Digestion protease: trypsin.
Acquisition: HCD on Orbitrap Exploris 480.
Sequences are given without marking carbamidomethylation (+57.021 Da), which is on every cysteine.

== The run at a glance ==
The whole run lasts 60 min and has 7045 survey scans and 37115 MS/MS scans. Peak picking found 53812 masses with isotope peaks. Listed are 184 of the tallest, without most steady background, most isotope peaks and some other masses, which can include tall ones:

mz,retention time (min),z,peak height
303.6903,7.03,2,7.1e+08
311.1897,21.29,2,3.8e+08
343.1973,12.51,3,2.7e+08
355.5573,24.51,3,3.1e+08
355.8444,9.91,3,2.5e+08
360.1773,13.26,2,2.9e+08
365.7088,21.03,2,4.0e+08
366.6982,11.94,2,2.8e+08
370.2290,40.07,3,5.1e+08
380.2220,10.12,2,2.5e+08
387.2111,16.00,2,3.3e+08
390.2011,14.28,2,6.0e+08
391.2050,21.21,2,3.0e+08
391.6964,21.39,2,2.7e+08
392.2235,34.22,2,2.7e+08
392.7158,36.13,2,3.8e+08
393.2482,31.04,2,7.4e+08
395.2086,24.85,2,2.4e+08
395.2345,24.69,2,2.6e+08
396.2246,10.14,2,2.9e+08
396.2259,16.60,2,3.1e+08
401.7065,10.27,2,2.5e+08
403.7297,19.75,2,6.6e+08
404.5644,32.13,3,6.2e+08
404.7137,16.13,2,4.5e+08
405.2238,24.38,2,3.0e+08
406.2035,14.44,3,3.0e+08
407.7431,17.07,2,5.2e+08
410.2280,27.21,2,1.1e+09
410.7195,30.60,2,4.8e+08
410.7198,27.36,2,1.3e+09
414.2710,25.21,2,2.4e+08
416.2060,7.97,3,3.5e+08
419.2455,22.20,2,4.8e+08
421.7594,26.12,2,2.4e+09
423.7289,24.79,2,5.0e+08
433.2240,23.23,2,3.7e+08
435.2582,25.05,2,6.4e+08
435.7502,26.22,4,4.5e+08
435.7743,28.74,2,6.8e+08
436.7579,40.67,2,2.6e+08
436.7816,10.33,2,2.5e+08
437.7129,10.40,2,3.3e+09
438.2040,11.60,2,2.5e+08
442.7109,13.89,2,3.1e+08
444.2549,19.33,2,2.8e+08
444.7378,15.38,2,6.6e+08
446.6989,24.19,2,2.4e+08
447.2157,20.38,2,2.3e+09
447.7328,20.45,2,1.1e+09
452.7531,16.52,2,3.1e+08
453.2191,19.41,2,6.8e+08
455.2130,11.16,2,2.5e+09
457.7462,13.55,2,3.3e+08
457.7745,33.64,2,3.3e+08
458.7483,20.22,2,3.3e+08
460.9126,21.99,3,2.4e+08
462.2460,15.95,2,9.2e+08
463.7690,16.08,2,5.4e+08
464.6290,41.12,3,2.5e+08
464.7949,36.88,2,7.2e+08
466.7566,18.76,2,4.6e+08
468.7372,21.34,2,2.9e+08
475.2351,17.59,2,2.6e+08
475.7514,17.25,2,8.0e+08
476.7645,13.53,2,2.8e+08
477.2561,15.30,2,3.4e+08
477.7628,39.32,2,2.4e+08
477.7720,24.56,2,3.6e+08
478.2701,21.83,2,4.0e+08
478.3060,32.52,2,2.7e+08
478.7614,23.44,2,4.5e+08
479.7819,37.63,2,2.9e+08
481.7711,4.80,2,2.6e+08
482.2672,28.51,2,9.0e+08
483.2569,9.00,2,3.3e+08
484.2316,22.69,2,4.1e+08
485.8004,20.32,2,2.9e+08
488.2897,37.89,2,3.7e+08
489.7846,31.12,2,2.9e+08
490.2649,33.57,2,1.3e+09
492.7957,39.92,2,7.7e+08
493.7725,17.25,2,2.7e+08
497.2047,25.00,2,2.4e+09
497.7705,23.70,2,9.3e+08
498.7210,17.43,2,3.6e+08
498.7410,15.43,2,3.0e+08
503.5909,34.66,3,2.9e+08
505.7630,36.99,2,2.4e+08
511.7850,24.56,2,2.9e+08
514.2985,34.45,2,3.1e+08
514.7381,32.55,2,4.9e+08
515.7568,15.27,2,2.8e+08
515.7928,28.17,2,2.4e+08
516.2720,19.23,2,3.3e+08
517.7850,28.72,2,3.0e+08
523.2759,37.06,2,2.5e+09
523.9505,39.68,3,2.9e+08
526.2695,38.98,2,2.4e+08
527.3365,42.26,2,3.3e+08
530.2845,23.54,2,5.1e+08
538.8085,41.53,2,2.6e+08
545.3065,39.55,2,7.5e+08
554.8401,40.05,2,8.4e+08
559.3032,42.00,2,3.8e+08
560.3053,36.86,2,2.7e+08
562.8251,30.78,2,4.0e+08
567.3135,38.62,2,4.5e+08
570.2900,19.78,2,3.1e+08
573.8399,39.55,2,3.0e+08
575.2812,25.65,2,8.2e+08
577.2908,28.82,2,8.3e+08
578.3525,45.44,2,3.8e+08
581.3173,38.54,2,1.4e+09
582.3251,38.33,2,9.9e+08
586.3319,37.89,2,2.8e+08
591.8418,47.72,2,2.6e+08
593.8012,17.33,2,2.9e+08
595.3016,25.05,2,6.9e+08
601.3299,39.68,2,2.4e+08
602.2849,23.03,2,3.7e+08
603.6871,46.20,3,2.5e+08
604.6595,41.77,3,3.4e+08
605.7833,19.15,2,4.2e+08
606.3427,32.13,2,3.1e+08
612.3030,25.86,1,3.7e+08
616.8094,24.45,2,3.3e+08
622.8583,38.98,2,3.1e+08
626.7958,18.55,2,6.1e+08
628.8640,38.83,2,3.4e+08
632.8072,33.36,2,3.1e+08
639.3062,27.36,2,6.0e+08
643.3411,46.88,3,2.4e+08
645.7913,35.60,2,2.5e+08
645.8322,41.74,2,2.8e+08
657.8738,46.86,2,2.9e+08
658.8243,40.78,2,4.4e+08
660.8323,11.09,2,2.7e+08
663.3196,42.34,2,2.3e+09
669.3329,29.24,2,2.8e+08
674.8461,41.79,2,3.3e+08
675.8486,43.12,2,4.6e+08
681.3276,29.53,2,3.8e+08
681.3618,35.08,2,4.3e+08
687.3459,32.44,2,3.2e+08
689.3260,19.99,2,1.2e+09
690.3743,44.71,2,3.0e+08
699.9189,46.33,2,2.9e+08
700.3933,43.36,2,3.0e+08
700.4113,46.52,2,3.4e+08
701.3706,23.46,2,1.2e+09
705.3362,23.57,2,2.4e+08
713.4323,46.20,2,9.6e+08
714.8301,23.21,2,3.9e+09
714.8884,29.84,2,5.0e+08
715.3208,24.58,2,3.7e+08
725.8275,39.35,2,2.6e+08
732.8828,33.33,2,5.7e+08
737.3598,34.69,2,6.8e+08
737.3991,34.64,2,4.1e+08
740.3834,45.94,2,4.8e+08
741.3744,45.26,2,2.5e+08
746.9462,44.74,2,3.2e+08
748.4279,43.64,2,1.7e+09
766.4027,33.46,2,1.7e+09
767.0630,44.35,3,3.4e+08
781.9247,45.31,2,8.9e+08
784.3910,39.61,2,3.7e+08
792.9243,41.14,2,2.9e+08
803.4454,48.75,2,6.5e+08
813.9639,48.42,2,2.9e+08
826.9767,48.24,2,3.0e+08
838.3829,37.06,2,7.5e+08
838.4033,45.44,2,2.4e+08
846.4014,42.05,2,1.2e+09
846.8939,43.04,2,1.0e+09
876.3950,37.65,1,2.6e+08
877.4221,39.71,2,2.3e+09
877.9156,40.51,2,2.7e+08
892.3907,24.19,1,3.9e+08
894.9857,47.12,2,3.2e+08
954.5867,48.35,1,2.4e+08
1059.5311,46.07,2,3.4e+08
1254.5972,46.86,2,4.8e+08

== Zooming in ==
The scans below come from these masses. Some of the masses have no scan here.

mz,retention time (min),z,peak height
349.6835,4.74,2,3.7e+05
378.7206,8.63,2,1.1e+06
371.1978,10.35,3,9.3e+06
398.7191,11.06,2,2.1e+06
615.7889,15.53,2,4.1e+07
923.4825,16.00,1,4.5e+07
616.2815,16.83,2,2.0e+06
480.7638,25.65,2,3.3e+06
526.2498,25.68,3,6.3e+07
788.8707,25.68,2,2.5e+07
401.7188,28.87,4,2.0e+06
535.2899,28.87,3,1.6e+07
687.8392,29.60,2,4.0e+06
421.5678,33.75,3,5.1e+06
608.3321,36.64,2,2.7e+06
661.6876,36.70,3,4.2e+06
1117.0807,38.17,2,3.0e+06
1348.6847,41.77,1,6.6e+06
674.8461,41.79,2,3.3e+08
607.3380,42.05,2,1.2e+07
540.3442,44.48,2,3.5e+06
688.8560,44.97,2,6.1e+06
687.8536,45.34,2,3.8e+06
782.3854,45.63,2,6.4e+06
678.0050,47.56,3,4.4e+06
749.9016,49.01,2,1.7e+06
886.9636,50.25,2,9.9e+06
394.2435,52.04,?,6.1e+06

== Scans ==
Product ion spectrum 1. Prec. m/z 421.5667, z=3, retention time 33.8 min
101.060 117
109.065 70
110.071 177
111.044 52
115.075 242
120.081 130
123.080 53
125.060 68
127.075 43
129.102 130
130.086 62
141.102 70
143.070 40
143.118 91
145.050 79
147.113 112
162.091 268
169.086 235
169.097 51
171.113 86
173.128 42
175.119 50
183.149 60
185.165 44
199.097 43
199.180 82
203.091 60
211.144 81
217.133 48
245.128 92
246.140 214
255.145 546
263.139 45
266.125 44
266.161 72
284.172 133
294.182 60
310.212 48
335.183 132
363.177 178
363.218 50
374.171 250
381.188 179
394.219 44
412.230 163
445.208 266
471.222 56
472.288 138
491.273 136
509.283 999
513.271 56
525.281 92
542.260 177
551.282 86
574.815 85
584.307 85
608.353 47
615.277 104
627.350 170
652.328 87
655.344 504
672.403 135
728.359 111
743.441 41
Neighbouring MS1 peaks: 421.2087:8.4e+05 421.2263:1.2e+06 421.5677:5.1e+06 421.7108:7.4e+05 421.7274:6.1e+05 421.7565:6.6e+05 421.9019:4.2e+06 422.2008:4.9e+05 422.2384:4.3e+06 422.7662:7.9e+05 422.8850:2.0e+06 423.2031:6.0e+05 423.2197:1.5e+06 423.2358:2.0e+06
Explained peaks: y1 147.113 | y2 284.172 | y4 412.230 | y5 509.283 | y5++ 255.145 | y6 608.353 | b2 169.097 | b4 445.208 | b5 542.260 | b6 655.344 | y1-H2O 129.102 | y1-NH3 130.086 | y2-H2O 266.161 | y4-H2O 394.219 | a2 141.102 | a6 627.350 | int. PL-CO 183.149 | int. PL 211.144 | int. PF-CO 217.133 | int. PF 245.128 | int. GAH 266.125 | int. PLV 310.212 | int. PGAH 363.177 | int. PFE 374.171 | int. PFEP 471.222 | int. PFEPL 584.307 | immonium H 110.071 | immonium F 120.081
Likeliest peptide: APFEPLVPGAHK - 99%

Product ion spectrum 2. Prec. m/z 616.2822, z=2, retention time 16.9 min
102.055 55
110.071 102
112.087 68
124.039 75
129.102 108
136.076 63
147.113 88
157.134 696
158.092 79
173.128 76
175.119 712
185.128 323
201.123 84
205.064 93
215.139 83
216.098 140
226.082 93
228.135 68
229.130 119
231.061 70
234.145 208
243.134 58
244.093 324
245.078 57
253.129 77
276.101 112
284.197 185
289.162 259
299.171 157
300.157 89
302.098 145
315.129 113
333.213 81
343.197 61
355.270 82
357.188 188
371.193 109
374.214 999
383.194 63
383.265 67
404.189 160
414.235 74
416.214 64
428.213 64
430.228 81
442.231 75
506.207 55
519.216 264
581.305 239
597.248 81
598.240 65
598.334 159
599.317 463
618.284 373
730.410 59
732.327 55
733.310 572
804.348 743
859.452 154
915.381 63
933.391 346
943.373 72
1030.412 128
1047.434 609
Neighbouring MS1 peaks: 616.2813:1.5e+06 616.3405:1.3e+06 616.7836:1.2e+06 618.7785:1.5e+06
Explained peaks: y1 175.119 | y2 289.162 | y3 404.189 | y4 519.216 | y5 618.284 | y6 733.310 | y7 804.348 | y8 933.391 | y9 1047.434 | b2 185.128 | b3 299.171 | b4 428.213 | y1-NH3 158.092 | y8-H2O 915.381 | y9-NH3 1030.412 | b6-NH3 597.248 | a2 157.134 | int. NE-CO 216.098 | int. NE-H2O 226.082 | int. LN 228.135 | int. DN(+0.98) 231.061 | int. NE 244.093 | int. NEA 315.129 | immonium E 102.055 | immonium R-NH3 112.087
Likeliest peptide: ALNEADVDN(+0.98)NR - 75%; or ALNEADVDNN(+0.98)R - 20%
Positional isomers that this scan does not fully resolve.

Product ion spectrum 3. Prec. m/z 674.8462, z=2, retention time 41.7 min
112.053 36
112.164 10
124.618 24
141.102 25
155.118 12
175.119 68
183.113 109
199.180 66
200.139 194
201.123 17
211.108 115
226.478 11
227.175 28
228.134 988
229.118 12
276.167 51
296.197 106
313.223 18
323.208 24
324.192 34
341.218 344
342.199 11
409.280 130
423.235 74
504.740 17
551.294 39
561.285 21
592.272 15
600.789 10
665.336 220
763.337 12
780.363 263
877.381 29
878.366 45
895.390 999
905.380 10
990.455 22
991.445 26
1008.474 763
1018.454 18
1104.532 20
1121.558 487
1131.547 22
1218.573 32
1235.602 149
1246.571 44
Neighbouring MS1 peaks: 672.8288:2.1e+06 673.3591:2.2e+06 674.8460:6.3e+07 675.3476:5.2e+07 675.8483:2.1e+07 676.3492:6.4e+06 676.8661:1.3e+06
Explained peaks: y1 175.119 | y2 276.167 | y3 423.235 | y4 551.294 | y5 665.336 | y6 780.363 | y7 895.390 | y8 1008.474 | y8++ 504.740 | y9 1121.558 | y9++ 561.285 | y10 1235.602 | b2 228.134 | b3 341.218 | y6-NH3 763.337 | y7-H2O 877.381 | y7-NH3 878.366 | y8-H2O 990.455 | y8-NH3 991.445 | y9-NH3 1104.532 | y10-NH3 1218.573 | b2-NH3 211.108 | b3-H2O 323.208 | b3-NH3 324.192 | a2 200.139 | a3 313.223 | int. LL-CO 199.180 | int. LD-CO 201.123 | int. LL 227.175 | int. LD 229.118
Likeliest peptide: INLLDDNQFTR - 99%

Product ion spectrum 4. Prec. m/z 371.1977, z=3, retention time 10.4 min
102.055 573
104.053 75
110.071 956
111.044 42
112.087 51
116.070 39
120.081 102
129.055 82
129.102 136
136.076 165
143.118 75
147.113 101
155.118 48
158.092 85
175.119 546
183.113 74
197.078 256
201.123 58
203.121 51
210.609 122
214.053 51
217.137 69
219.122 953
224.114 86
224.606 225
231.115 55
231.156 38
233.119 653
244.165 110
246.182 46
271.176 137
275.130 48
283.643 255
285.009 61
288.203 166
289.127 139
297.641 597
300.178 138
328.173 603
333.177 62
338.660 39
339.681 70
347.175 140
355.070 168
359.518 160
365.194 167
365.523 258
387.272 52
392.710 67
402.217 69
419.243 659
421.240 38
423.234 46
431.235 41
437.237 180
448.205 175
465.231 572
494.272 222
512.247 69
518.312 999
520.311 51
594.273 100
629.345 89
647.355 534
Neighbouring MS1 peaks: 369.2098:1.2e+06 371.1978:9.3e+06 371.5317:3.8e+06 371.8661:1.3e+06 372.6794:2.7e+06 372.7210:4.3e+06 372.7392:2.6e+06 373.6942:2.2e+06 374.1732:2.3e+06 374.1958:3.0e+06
Explained peaks: y1 175.119 | y2 288.203 | y3 419.243 | y4 518.312 | y5 647.355 | y6++ 392.710 | b3 328.173 | b4 465.231 | b4++ 233.119 | b5 594.273 | b5++ 297.641 | b6++ 347.175 | y1-NH3 158.092 | y2-NH3 271.176 | y3-NH3 402.217 | y5-H2O 629.345 | b4-NH3 448.205 | b4-H2O++ 224.114 | b4-NH3++ 224.606 | b5-NH3++ 289.127 | b6-NH3++ 338.660 | a3 300.178 | a4 437.237 | precursor-H2O+++ 365.194 | precursor-NH3+++ 365.523 | int. VM-CO 203.121 | int. VM 231.115 | immonium E 102.055 | immonium M 104.053 | immonium H 110.071 | immonium R-NH3 112.087
Likeliest peptide: RGNHEVMIR - 99%

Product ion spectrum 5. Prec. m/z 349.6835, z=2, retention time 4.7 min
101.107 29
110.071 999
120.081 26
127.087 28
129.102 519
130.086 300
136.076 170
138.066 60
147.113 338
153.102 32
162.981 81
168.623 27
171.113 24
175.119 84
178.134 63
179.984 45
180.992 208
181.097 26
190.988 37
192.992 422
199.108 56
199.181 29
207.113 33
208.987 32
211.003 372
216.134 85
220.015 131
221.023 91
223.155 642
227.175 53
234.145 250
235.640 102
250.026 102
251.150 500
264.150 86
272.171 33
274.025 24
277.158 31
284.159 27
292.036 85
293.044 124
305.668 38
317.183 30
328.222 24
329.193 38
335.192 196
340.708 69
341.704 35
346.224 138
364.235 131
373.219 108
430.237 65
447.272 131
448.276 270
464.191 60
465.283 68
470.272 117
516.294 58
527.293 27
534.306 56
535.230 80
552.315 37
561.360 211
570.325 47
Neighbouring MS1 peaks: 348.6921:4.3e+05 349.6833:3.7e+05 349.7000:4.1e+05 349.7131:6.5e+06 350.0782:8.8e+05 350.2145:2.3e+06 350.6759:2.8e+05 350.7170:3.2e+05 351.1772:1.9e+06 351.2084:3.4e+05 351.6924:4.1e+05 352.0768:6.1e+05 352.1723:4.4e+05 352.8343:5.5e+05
Explained peaks: y1 175.119 | y2 272.171 | y3 329.193 | y4 430.237 | y5 527.293 | y5++ 264.150 | y4-NH3++ 207.113
Likeliest peptide: GGGPTGPR - 90%

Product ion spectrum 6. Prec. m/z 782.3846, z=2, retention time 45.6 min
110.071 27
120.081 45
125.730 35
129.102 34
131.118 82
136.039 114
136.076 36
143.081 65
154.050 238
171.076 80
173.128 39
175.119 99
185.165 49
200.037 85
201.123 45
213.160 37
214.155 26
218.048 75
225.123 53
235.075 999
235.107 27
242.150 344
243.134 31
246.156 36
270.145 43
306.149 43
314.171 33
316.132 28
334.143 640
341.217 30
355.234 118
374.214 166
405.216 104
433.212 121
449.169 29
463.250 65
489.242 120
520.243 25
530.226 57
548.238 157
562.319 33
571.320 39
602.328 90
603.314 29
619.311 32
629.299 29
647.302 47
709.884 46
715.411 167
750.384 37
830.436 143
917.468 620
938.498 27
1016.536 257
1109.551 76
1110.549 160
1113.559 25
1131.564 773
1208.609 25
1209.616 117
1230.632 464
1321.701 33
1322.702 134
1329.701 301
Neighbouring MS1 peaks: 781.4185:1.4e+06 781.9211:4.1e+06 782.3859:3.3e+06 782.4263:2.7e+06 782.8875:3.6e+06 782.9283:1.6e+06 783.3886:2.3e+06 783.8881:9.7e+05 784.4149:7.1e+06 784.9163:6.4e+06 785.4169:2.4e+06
Explained peaks: y1 175.119 | y2 246.156 | y3 374.214 | y4 489.242 | y5 602.328 | y6 715.411 | y7 830.436 | y8 917.468 | y9 1016.536 | y10 1131.564 | y11 1230.632 | y12 1329.701 | b2 235.075 | b3 334.143 | b4 433.212 | b5 548.238 | b6 647.302 | y10-H2O 1113.559 | b2-CH4SO 171.076 | b3-CH4SO 270.145 | b3-H2O 316.132 | b5-H2O 530.226 | b6-H2O 629.299 | a3 306.149 | a4 405.216 | a5 520.243 | a6 619.311 | precursor-CH4SO++ 750.384 | int. VVD 314.171
Likeliest peptide: SM(+15.99)VVDVSDLLDQAR - 99%

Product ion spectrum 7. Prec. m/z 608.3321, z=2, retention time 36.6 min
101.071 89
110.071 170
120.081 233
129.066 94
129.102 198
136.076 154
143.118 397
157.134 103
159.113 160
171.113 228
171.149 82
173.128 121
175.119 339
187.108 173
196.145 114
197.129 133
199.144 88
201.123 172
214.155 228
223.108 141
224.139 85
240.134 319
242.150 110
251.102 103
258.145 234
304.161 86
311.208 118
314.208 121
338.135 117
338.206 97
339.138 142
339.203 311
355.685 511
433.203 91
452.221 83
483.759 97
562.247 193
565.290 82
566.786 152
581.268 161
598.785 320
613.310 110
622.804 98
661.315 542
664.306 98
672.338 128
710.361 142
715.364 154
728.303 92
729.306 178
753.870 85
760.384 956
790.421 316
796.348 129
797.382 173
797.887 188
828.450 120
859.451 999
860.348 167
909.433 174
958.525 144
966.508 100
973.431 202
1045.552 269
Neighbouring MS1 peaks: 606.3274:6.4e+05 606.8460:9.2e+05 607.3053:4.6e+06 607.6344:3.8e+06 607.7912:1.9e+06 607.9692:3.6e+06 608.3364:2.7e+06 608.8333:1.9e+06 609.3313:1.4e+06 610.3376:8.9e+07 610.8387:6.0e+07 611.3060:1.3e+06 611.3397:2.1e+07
Explained peaks: y1 175.119 | y2 304.161 | y3 433.203 | y4 562.247 | y5 661.315 | y6 760.384 | y7 859.451 | y8 958.525 | y9 1045.552 | b2 171.113 | b3 258.145 | b3-H2O 240.134 | b4-H2O 339.203 | a2 143.118 | int. SV-CO 159.113 | int. VV-CO 171.149 | int. LS-CO 173.128 | int. SV 187.108 | int. VV 199.144 | int. LS 201.123
Likeliest peptide: GLSVVVVEEER - 99%

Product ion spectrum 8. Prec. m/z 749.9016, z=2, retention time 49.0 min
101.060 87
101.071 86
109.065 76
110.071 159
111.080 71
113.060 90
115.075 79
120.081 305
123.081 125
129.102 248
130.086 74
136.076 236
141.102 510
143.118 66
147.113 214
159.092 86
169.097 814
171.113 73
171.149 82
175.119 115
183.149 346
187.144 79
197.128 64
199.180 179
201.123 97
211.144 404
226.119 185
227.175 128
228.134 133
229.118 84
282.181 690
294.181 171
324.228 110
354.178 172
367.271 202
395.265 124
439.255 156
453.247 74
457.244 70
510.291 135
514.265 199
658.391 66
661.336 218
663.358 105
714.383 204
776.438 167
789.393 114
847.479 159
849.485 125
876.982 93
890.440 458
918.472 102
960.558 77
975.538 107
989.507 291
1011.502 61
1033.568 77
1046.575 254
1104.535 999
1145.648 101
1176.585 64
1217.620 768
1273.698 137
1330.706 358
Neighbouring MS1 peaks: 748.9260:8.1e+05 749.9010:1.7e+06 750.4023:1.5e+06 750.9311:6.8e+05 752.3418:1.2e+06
Explained peaks: y1 175.119 | y6 663.358 | y7 776.438 | y8 847.479 | y9 975.538 | y10 1046.575 | y11 1145.648 | y12 1273.698 | b2 226.119 | b3 354.178 | b4 453.247 | immonium Q 101.071 | immonium F 120.081
Likeliest peptide: PQQVAQAIAFAQAR - 90%

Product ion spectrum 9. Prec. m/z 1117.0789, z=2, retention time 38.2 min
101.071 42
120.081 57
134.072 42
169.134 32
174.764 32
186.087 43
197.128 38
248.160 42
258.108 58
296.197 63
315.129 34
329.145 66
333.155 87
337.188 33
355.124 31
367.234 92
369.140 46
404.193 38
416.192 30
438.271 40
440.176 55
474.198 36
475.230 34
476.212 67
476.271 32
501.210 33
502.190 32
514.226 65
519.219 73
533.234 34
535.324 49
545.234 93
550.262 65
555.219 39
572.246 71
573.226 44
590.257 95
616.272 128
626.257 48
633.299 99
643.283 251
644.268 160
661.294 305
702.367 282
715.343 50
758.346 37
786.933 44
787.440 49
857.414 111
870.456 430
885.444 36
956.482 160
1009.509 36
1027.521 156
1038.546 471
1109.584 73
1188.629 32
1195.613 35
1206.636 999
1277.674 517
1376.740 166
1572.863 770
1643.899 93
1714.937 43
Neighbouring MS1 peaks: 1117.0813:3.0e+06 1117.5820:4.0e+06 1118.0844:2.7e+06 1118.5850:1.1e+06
Explained peaks: y2 248.160 | y4 476.271 | y6 702.367 | y8 870.456 | y10 1038.546 | y11 1109.584 | y12 1206.636 | y13 1277.674 | y14 1376.740 | y16 1572.863 | y16++ 786.933 | y17 1643.899 | y18 1714.937 | b3 333.155 | b5 519.219 | b6 590.257 | b7 661.294 | b8 758.346 | b9 857.414 | b10 956.482 | b11 1027.521 | b13 1195.613 | y12-H2O 1188.629 | b5-H2O 501.210 | b5-NH3 502.190 | b6-H2O 572.246 | b6-NH3 573.226 | b7-H2O 643.283 | b7-NH3 644.268 | b11-H2O 1009.509 | a7 633.299 | int. PV-CO 169.134 | int. GQ 186.087 | int. PV 197.128 | int. GEA 258.108 | int. PVV 296.197 | int. QGE 315.129 | int. GEAA 329.145 | int. APAP 337.188 | int. APVV 367.234 | int. PVVAPA 535.324 | immonium Q 101.071 | immonium F 120.081 | y16++ M+1 787.440
Likeliest peptide: FGQGEAAPVVAPAPAPAPEVQ(+0.98)TK - 95%

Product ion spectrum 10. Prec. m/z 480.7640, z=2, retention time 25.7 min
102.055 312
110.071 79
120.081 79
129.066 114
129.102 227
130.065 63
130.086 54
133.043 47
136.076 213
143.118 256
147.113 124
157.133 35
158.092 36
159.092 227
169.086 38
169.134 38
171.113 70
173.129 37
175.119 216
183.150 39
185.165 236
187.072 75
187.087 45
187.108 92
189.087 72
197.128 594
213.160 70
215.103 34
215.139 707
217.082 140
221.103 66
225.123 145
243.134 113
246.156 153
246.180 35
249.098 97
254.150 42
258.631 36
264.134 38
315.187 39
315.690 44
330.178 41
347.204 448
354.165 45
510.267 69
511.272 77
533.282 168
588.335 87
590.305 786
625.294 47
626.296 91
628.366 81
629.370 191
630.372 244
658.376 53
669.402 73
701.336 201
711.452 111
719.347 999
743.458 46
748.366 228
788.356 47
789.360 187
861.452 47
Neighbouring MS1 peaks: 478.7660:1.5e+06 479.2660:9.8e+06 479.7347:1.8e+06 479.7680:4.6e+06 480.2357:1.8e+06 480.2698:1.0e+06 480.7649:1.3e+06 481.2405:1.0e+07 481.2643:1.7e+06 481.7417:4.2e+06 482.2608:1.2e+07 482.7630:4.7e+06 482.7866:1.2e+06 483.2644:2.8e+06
Explained peaks: y1 147.113 | y6 588.335 | y7 748.366 | y8 861.452 | b2 213.160 | b7 701.336 | y1-H2O 129.102 | y1-NH3 130.086 | a2 185.165 | immonium C(cam) 133.043
Likeliest peptide: VLCGGDVLK - 90%

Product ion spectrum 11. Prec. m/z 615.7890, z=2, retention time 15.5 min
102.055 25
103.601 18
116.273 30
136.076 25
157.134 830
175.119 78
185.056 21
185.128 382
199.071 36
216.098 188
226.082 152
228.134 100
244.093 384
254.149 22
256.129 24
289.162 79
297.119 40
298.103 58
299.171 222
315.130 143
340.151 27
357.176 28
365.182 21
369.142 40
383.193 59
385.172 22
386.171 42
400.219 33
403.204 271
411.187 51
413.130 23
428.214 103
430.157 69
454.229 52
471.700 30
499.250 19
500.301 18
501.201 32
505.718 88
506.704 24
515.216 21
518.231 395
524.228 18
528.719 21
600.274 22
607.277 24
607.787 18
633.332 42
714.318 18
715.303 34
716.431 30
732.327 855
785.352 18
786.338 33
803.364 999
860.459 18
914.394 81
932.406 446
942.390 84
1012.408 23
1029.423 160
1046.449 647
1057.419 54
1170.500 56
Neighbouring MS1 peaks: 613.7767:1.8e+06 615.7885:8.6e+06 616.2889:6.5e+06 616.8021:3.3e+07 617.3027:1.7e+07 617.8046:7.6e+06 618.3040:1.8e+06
Explained peaks: y1 175.119 | y2 289.162 | y3 403.204 | y4 518.231 | y6 732.327 | y7 803.364 | y8 932.406 | y9 1046.449 | b2 185.128 | b3 299.171 | b4 428.214 | b5 499.250 | y4-NH3 501.201 | y5-NH3 600.274 | y6-H2O 714.318 | y6-NH3 715.303 | y7-H2O 785.352 | y7-NH3 786.338 | y8-H2O 914.394 | y9-NH3 1029.423 | y9-NH3++ 515.216 | b4-NH3 411.187 | a2 157.134 | a4 400.219 | precursor-NH3++ 607.277 | int. NE-CO 216.098 | int. NE-H2O 226.082 | int. LN 228.134 | int. NE 244.093 | int. NEA-H2O 297.119 | int. NEA 315.130 | int. LNE 357.176 | int. NEAD 430.157 | immonium E 102.055
Likeliest peptide: ALNEADVDNNR - 99%

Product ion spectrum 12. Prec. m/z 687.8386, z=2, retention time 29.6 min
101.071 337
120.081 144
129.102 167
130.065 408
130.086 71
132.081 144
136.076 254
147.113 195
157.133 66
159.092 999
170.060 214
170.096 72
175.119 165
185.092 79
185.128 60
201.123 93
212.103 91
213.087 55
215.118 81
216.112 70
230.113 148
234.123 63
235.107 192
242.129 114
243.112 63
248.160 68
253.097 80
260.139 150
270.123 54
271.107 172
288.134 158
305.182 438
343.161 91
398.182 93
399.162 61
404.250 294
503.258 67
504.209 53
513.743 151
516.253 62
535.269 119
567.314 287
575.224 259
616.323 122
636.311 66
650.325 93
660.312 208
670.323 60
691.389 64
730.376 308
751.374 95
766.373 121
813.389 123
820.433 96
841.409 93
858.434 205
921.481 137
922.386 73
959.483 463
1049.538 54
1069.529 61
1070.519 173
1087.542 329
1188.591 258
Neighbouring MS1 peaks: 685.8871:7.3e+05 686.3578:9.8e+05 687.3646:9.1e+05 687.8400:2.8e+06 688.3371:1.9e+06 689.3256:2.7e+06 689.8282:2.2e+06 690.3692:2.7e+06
Explained peaks: y1 147.113 | y2 248.160 | y3 305.182 | y4 404.250 | y5 567.314 | y6 730.376 | y7 858.434 | y8 959.483 | y9 1087.542 | y10 1188.591 | b2 288.134 | y1-H2O 129.102 | y1-NH3 130.086 | y7-NH3 841.409 | y9-H2O 1069.529 | y9-NH3 1070.519 | y9-H2O++ 535.269 | b2-H2O 270.123 | b3-H2O 398.182 | b3-NH3 399.162 | a2 260.139 | int. TQ-H2O 212.103 | int. TQ 230.113 | immonium Q 101.071 | immonium Y 136.076 | immonium W 159.092
Likeliest peptide: WTQTQYYVGTK - 99%
Probably co-isolated: DPNQTEFAQAVR [z=2] - y1 175.119 | b2 213.087 | y6 691.389 | y7 820.433 | y8 921.481 | y9 1049.538

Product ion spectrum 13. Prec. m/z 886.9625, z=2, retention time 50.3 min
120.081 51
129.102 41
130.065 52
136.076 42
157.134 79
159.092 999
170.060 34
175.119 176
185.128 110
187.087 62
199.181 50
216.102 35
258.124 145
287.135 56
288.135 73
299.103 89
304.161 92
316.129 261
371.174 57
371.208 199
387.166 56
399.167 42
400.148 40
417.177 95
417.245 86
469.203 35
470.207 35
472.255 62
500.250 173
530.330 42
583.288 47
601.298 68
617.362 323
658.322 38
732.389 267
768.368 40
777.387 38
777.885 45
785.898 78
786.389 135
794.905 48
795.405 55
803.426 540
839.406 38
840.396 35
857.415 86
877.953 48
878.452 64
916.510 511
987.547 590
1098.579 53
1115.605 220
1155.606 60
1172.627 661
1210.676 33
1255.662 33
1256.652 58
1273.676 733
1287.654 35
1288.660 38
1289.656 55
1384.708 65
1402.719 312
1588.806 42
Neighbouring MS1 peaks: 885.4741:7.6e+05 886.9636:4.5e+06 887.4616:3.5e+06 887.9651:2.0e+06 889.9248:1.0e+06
Explained peaks: y1 175.119 | y2 304.161 | y3 417.245 | y4 530.330 | y5 617.362 | y6 732.389 | y7 803.426 | y8 916.510 | y9 987.547 | y10 1115.605 | y11 1172.627 | y12 1273.676 | y13 1402.719 | y14 1588.806 | y14++ 794.905 | b2 185.128 | b3 371.208 | b4 500.250 | b5 601.298 | b6 658.322 | b8 857.415 | y2-NH3 287.135 | y10-NH3 1098.579 | y11-NH3 1155.606 | y12-H2O 1255.662 | y12-NH3 1256.652 | y13-H2O 1384.708 | y14-H2O++ 785.898 | b5-H2O 583.288 | b7-H2O 768.368 | b8-H2O 839.406 | b8-NH3 840.396 | a2 157.134 | a4 472.255 | precursor-H2O++ 877.953 | precursor-NH3++ 878.452 | int. AW 258.124 | int. WE-CO 288.135 | int. WE 316.129 | int. AWE 387.166 | int. WET-H2O 399.167 | int. WET 417.177 | immonium W 159.092 | y14++ M+1 795.405
Likeliest peptide: LAWETGQALADSLLER - 99%

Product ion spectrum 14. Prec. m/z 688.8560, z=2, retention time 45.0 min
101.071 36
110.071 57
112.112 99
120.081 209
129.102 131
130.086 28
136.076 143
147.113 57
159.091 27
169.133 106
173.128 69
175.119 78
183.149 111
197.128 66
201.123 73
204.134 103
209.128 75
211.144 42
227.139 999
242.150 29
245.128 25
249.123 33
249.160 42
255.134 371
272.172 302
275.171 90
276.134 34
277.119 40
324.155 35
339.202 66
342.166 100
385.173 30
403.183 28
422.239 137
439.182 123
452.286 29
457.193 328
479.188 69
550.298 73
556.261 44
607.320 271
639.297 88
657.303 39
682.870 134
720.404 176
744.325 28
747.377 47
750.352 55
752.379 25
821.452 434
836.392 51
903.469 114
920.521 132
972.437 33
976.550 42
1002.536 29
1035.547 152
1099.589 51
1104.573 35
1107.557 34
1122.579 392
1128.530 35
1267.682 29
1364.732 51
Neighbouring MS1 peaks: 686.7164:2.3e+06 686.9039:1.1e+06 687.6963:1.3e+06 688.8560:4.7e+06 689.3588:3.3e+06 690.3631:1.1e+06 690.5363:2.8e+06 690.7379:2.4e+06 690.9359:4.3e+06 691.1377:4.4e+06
Explained peaks: y1 147.113 | y2 204.134 | y3 275.171 | y4 422.239 | y5 550.298 | y6 607.320 | y7 720.404 | y8 821.452 | y9 920.521 | y10 1035.547 | y11 1122.579 | b2 255.134 | b3 342.166 | b4 457.193 | b5 556.261 | b6 657.303 | y1-H2O 129.102 | y1-NH3 130.086 | y11-H2O 1104.573 | b3-H2O 324.155 | b4-H2O 439.182 | b6-H2O 639.297 | b7-H2O 752.379 | a2 227.139 | int. LS-CO 173.128 | int. LS 201.123 | int. QF 276.134 | int. SDVT 403.183 | immonium Q 101.071 | immonium F 120.081
Likeliest peptide: (+26.02)-DLSDVTLGQFAGK - 80%

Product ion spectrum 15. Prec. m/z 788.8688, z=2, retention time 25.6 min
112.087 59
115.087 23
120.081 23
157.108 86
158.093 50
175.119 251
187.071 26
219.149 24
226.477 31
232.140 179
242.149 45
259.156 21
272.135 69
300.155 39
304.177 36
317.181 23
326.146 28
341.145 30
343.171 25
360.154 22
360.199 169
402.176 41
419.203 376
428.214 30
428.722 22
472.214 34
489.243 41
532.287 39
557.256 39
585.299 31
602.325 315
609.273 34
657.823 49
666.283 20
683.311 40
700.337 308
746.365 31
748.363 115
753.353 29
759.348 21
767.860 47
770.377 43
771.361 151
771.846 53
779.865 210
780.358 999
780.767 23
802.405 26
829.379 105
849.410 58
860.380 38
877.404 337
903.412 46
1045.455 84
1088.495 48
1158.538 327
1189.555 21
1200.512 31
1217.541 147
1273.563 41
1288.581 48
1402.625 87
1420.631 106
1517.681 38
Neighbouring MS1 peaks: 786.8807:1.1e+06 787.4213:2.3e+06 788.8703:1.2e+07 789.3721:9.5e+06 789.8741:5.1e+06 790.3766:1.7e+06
Explained peaks: y1 175.119 | y3 360.199 | y4 489.243 | y6 700.337 | y7 829.379 | y9 1045.455 | y10 1158.538 | y11 1273.563 | y12 1420.631 | b2 304.177 | b3 419.203 | b4 532.287 | b6 748.363 | b7 877.404 | b9 1088.495 | b10 1217.541 | b10++ 609.273 | b11 1288.581 | b12 1402.625 | y1-H2O 157.108 | y1-NH3 158.093 | y2-NH3 272.135 | y3-NH3 343.171 | y4-NH3 472.214 | y6-NH3 683.311 | b3-NH3 402.176 | b7-NH3 860.380 | b10-NH3 1200.512 | a7 849.410 | a10 1189.555 | precursor-H2O++ 779.865 | precursor-NH3++ 780.358 | int. EPN 341.145 | immonium R-NH3 112.087 | immonium F 120.081
Likeliest peptide: RFDLSQ(+0.98)EPNEANR - 98%

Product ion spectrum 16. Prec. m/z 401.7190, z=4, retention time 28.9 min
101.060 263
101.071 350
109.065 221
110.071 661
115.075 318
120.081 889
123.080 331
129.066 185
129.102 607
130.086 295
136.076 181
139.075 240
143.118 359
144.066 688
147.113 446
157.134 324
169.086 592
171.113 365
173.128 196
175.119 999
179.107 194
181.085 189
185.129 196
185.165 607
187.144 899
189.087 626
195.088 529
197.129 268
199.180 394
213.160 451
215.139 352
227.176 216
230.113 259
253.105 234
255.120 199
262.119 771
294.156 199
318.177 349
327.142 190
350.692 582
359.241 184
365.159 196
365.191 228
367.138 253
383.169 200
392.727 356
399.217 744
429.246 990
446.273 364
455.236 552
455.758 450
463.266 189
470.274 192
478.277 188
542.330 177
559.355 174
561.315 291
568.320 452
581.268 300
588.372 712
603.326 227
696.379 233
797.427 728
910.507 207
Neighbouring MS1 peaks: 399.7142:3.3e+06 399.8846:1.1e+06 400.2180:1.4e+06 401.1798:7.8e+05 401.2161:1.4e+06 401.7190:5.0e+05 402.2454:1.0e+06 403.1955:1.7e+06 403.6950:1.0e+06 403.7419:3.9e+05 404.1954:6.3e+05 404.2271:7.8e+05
Explained peaks: y1 147.113 | y3 318.177 | y4 455.236 | y5 568.320 | y6 696.379 | y7 797.427 | y7++ 399.217 | y8 910.507 | y8++ 455.758 | y13+++ 463.266 | b6 581.268 | y1-H2O 129.102 | y1-NH3 130.086 | a2 189.087 | int. GHV 294.156 | int. GHVA 365.191 | immonium Q 101.071 | immonium H 110.071
Likeliest peptide: DTGHVAIITQLHGNK - 99%

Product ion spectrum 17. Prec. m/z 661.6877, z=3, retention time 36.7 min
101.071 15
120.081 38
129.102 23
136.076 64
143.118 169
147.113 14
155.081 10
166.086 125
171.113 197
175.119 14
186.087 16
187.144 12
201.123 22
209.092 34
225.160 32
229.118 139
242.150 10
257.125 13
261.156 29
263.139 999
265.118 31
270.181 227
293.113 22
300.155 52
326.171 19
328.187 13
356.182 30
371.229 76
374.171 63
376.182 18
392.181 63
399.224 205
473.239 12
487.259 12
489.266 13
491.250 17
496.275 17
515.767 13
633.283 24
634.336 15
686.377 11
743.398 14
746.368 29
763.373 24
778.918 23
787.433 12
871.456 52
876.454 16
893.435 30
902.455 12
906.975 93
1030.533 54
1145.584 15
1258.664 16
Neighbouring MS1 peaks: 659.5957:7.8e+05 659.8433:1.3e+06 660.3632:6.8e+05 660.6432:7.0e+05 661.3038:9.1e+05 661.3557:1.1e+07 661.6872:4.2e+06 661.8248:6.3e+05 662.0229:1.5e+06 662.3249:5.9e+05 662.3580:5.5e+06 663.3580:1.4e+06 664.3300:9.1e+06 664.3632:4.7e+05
Explained peaks: y1 147.113 | y3 261.156 | y4 376.182 | y5 489.266 | y8 787.433 | y9 902.455 | y11 1145.584 | y12 1258.664 | y13++ 686.377 | y14++ 743.398 | y15++ 778.918 | y17++ 871.456 | y18++ 906.975 | b2 171.113 | b3 242.150 | y1-H2O 129.102 | a2 143.118 | int. AGQ 257.125 | int. IIDG 399.224 | immonium Q 101.071
Likeliest peptide: AVAGQANLLDKDGQIIDGGK - 99%

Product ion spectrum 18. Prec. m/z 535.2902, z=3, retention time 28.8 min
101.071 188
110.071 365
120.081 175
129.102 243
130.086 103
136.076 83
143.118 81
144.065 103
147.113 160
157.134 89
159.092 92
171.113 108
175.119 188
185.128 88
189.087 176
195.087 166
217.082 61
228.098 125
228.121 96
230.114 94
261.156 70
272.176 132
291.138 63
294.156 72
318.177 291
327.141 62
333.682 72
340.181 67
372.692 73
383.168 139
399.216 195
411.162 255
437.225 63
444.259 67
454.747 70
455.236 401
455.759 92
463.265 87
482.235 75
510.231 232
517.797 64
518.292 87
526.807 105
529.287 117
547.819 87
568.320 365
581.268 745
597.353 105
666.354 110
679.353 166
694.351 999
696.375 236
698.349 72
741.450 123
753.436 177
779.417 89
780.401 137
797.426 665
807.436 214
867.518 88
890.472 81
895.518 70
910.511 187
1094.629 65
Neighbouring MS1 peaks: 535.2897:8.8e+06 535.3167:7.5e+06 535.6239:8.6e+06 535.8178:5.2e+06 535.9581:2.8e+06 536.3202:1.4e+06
The same neutral mass as scan 16, in a different charge state and at about the same time. Shared peaks include that scan's y4, y5, y6, y7, y7++, y8, y8++ and y13+++.
Explained peaks: y1 147.113 | y2 261.156 | y3 318.177 | y4 455.236 | y4++ 228.121 | y5 568.320 | y6 696.375 | y7 797.426 | y7++ 399.216 | y8 910.511 | y8++ 455.759 | y10 1094.629 | y10++ 547.819 | y11++ 597.353 | y12+++ 444.259 | y13+++ 463.265 | b2 217.082 | b4 411.162 | b5 510.231 | b6 581.268 | b6++ 291.138 | b7 694.351 | b8 807.436 | b9++ 454.747 | y1-H2O 129.102 | y1-NH3 130.086 | y4-H2O 437.225 | y6-NH3 679.353 | y6-NH3++ 340.181 | y7-H2O 779.417 | y7-NH3 780.401 | b9-H2O 890.472 | a2 189.087 | a4 383.168 | a5 482.235 | a7 666.354 | precursor-H2O+++ 529.287 | int. VA-CO 143.118 | int. AI-CO 157.134 | int. VA 171.113 | int. AI 185.128 | int. GH 195.087 | int. TQ 230.114 | int. GHV 294.156 | immonium Q 101.071 | immonium H 110.071
Likeliest peptide: DTGHVAIITQLHGNK - 99%

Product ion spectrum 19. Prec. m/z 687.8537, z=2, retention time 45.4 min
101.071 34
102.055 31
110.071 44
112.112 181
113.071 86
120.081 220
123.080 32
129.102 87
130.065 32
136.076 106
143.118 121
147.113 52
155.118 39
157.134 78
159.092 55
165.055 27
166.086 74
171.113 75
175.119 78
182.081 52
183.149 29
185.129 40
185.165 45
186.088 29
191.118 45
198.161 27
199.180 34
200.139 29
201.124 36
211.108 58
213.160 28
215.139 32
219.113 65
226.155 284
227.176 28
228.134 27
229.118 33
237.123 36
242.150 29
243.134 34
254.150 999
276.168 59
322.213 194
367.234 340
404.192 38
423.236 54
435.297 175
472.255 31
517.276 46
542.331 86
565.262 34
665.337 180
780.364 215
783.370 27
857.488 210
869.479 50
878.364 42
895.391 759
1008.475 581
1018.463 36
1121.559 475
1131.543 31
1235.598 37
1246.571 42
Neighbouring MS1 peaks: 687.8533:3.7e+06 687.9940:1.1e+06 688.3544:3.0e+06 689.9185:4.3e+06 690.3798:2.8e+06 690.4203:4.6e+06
Against scan 3, the neutral mass is about 26.02 Da heavier. The peaks in common include scan 3's y2, y3, y5, y6, y7, y8, y9 and y10. Moved by the same mass: scan 3's b2 to 254.150, b3 to 367.234.
Explained peaks: y1 175.119 | y2 276.168 | y3 423.236 | y5 665.337 | y6 780.364 | y7 895.391 | y8 1008.475 | y9 1121.559 | y10 1235.598 | b2 254.150 | b3 367.234 | y7-NH3 878.364 | b2-NH3 237.123 | a1 112.112 | a2 226.155 | int. LL-CO 199.180 | int. NL-CO 200.139 | int. LD-CO 201.124 | int. LL 227.176 | int. NL 228.134 | int. LD 229.118 | immonium Q 101.071 | immonium F 120.081
Likeliest peptide: (+26.02)-INLLDDNQFTR - 80%

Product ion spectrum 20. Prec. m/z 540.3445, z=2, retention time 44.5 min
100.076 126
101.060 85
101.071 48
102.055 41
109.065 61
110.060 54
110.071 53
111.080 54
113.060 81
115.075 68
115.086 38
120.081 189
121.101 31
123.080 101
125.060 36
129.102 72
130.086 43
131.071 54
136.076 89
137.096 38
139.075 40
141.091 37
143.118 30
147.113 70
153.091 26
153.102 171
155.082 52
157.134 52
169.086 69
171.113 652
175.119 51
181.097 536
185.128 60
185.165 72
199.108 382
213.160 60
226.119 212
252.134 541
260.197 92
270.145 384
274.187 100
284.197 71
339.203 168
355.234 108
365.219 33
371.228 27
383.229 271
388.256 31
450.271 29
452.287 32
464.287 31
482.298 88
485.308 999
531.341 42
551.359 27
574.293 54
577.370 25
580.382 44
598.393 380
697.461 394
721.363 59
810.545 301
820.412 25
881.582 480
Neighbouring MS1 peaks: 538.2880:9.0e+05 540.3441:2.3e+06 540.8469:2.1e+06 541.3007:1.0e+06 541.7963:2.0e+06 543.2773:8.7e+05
Explained peaks: y1 147.113 | y2 260.197 | y3 388.256 | y4 485.308 | y5 598.393 | y6 697.461 | y7 810.545 | y8 881.582 | b2 199.108 | b3 270.145 | b4 383.229 | b5 482.298 | y1-H2O 129.102 | y1-NH3 130.086 | y3-NH3 371.228 | b2-H2O 181.097 | b3-H2O 252.134 | b4-H2O 365.219 | b5-H2O 464.287 | b6-H2O 577.370 | a2 171.113 | a4 355.234 | precursor-H2O++ 531.341 | int. AL-CO 157.134 | int. AL 185.128 | int. LV-CO 185.165 | int. LV 213.160 | int. PQ 226.119 | int. ALV 284.197 | int. LPQ 339.203 | int. LPQL 452.287 | immonium Q 101.071
Likeliest peptide: (+26.02)-ATALVLPQLK - 75%

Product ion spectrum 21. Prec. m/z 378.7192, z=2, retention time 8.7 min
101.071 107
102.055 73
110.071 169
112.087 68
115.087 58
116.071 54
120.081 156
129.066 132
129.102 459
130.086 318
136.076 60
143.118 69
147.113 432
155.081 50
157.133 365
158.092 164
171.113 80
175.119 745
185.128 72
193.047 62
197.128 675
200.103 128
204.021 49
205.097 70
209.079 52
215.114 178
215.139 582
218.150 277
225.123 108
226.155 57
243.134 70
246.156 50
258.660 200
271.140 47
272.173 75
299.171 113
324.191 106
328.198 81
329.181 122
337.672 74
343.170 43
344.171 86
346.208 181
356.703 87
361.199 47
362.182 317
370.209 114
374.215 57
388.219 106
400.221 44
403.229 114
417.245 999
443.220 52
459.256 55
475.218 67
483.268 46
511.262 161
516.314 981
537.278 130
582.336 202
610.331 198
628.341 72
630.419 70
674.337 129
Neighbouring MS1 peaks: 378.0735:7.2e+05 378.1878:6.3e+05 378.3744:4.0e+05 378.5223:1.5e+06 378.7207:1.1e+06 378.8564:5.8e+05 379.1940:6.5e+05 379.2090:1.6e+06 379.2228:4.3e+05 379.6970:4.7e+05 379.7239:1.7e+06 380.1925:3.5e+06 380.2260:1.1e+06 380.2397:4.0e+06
Explained peaks: no assignments
Likeliest peptide: no reliable match

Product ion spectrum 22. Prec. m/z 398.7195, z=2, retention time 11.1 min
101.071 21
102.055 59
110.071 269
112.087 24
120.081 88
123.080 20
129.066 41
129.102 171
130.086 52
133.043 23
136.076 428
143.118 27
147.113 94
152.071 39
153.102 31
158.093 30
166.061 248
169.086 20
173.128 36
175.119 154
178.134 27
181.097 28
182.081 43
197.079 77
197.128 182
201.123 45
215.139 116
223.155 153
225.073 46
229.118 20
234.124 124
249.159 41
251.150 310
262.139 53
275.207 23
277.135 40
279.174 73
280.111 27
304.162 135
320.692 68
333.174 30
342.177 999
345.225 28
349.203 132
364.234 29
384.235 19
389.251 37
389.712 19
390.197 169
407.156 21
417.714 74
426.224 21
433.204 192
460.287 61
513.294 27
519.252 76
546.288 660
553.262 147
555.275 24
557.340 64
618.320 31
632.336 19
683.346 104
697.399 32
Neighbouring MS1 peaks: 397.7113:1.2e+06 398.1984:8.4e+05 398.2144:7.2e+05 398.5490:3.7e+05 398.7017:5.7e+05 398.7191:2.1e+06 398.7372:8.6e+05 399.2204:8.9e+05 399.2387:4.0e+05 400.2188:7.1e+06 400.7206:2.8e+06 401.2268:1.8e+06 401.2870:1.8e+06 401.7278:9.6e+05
Explained peaks: y1 147.113 | y4 433.204 | y5 546.288 | y6 683.346 | y6++ 342.177 | b2 251.150 | b3 364.234 | y1-H2O 129.102 | y1-NH3 130.086 | y6-H2O++ 333.174 | a2 223.155 | precursor-H2O++ 389.712 | int. LD-CO 201.123 | int. LD 229.118 | immonium H 110.071
Likeliest peptide: IHLDGNK - 80%

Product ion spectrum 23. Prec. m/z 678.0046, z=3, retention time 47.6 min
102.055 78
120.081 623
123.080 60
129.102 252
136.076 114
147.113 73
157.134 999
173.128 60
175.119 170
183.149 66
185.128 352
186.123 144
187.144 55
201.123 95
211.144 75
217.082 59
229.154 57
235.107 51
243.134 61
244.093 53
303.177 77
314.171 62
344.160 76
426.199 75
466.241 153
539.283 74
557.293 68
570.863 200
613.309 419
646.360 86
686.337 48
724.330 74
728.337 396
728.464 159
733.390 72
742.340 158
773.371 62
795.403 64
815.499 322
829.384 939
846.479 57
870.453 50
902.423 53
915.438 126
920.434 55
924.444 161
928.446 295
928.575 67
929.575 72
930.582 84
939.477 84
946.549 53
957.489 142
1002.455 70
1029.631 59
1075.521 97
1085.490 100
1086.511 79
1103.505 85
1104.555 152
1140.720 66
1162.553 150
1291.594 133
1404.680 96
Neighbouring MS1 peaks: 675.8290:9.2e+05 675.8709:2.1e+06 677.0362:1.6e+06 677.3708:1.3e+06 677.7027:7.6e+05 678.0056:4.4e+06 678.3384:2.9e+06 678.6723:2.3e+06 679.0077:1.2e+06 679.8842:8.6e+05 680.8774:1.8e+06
Explained peaks: y1 175.119 | y2 303.177 | y3 466.241 | y4 613.309 | y5 728.337 | y6 829.384 | y7 928.446 | y8 1075.521 | y9 1162.553 | y10 1291.594 | y11 1404.680 | y13++ 795.403 | y15++ 924.444 | b2 185.128 | b3 314.171 | b8 870.453 | b9 957.489 | b10 1104.555 | y15-H2O++ 915.438 | b9-H2O 939.477 | a2 157.134 | int. VT-CO 173.128 | int. GK 186.123 | int. VT 201.123 | int. ES 217.082 | int. SF 235.107 | int. IE 243.134 | immonium E 102.055 | immonium F 120.081 | immonium Y 136.076
Likeliest peptide: AIEEGKLESFVTDFYQR - 99%

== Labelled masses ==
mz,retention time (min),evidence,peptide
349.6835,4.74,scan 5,GGGPTGPR
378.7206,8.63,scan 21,no label
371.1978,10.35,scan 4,RGNHEVMIR
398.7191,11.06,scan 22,IHLDGNK (uncertain)
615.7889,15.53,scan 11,ALNEADVDNNR
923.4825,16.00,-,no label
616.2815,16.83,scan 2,ALNEADVDN(+0.98)NR (site uncertain)
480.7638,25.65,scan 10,VLCGGDVLK
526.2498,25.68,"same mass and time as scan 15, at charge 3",RFDLSQ(+0.98)EPNEANR
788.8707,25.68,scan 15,RFDLSQ(+0.98)EPNEANR
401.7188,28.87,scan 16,DTGHVAIITQLHGNK
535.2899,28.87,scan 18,DTGHVAIITQLHGNK
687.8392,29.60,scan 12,WTQTQYYVGTK
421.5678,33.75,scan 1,APFEPLVPGAHK
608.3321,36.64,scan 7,GLSVVVVEEER
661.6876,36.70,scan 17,AVAGQANLLDKDGQIIDGGK
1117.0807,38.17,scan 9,FGQGEAAPVVAPAPAPAPEVQ(+0.98)TK
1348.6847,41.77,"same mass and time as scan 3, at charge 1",INLLDDNQFTR
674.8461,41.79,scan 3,INLLDDNQFTR
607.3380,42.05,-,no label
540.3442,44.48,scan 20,(+26.02)-ATALVLPQLK (uncertain)
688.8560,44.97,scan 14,(+26.02)-DLSDVTLGQFAGK (uncertain)
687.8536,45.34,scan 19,(+26.02)-INLLDDNQFTR (uncertain)
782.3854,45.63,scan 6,SM(+15.99)VVDVSDLLDQAR
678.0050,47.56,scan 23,AIEEGKLESFVTDFYQR
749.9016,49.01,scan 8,PQQVAQAIAFAQAR
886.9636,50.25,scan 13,LAWETGQALADSLLER
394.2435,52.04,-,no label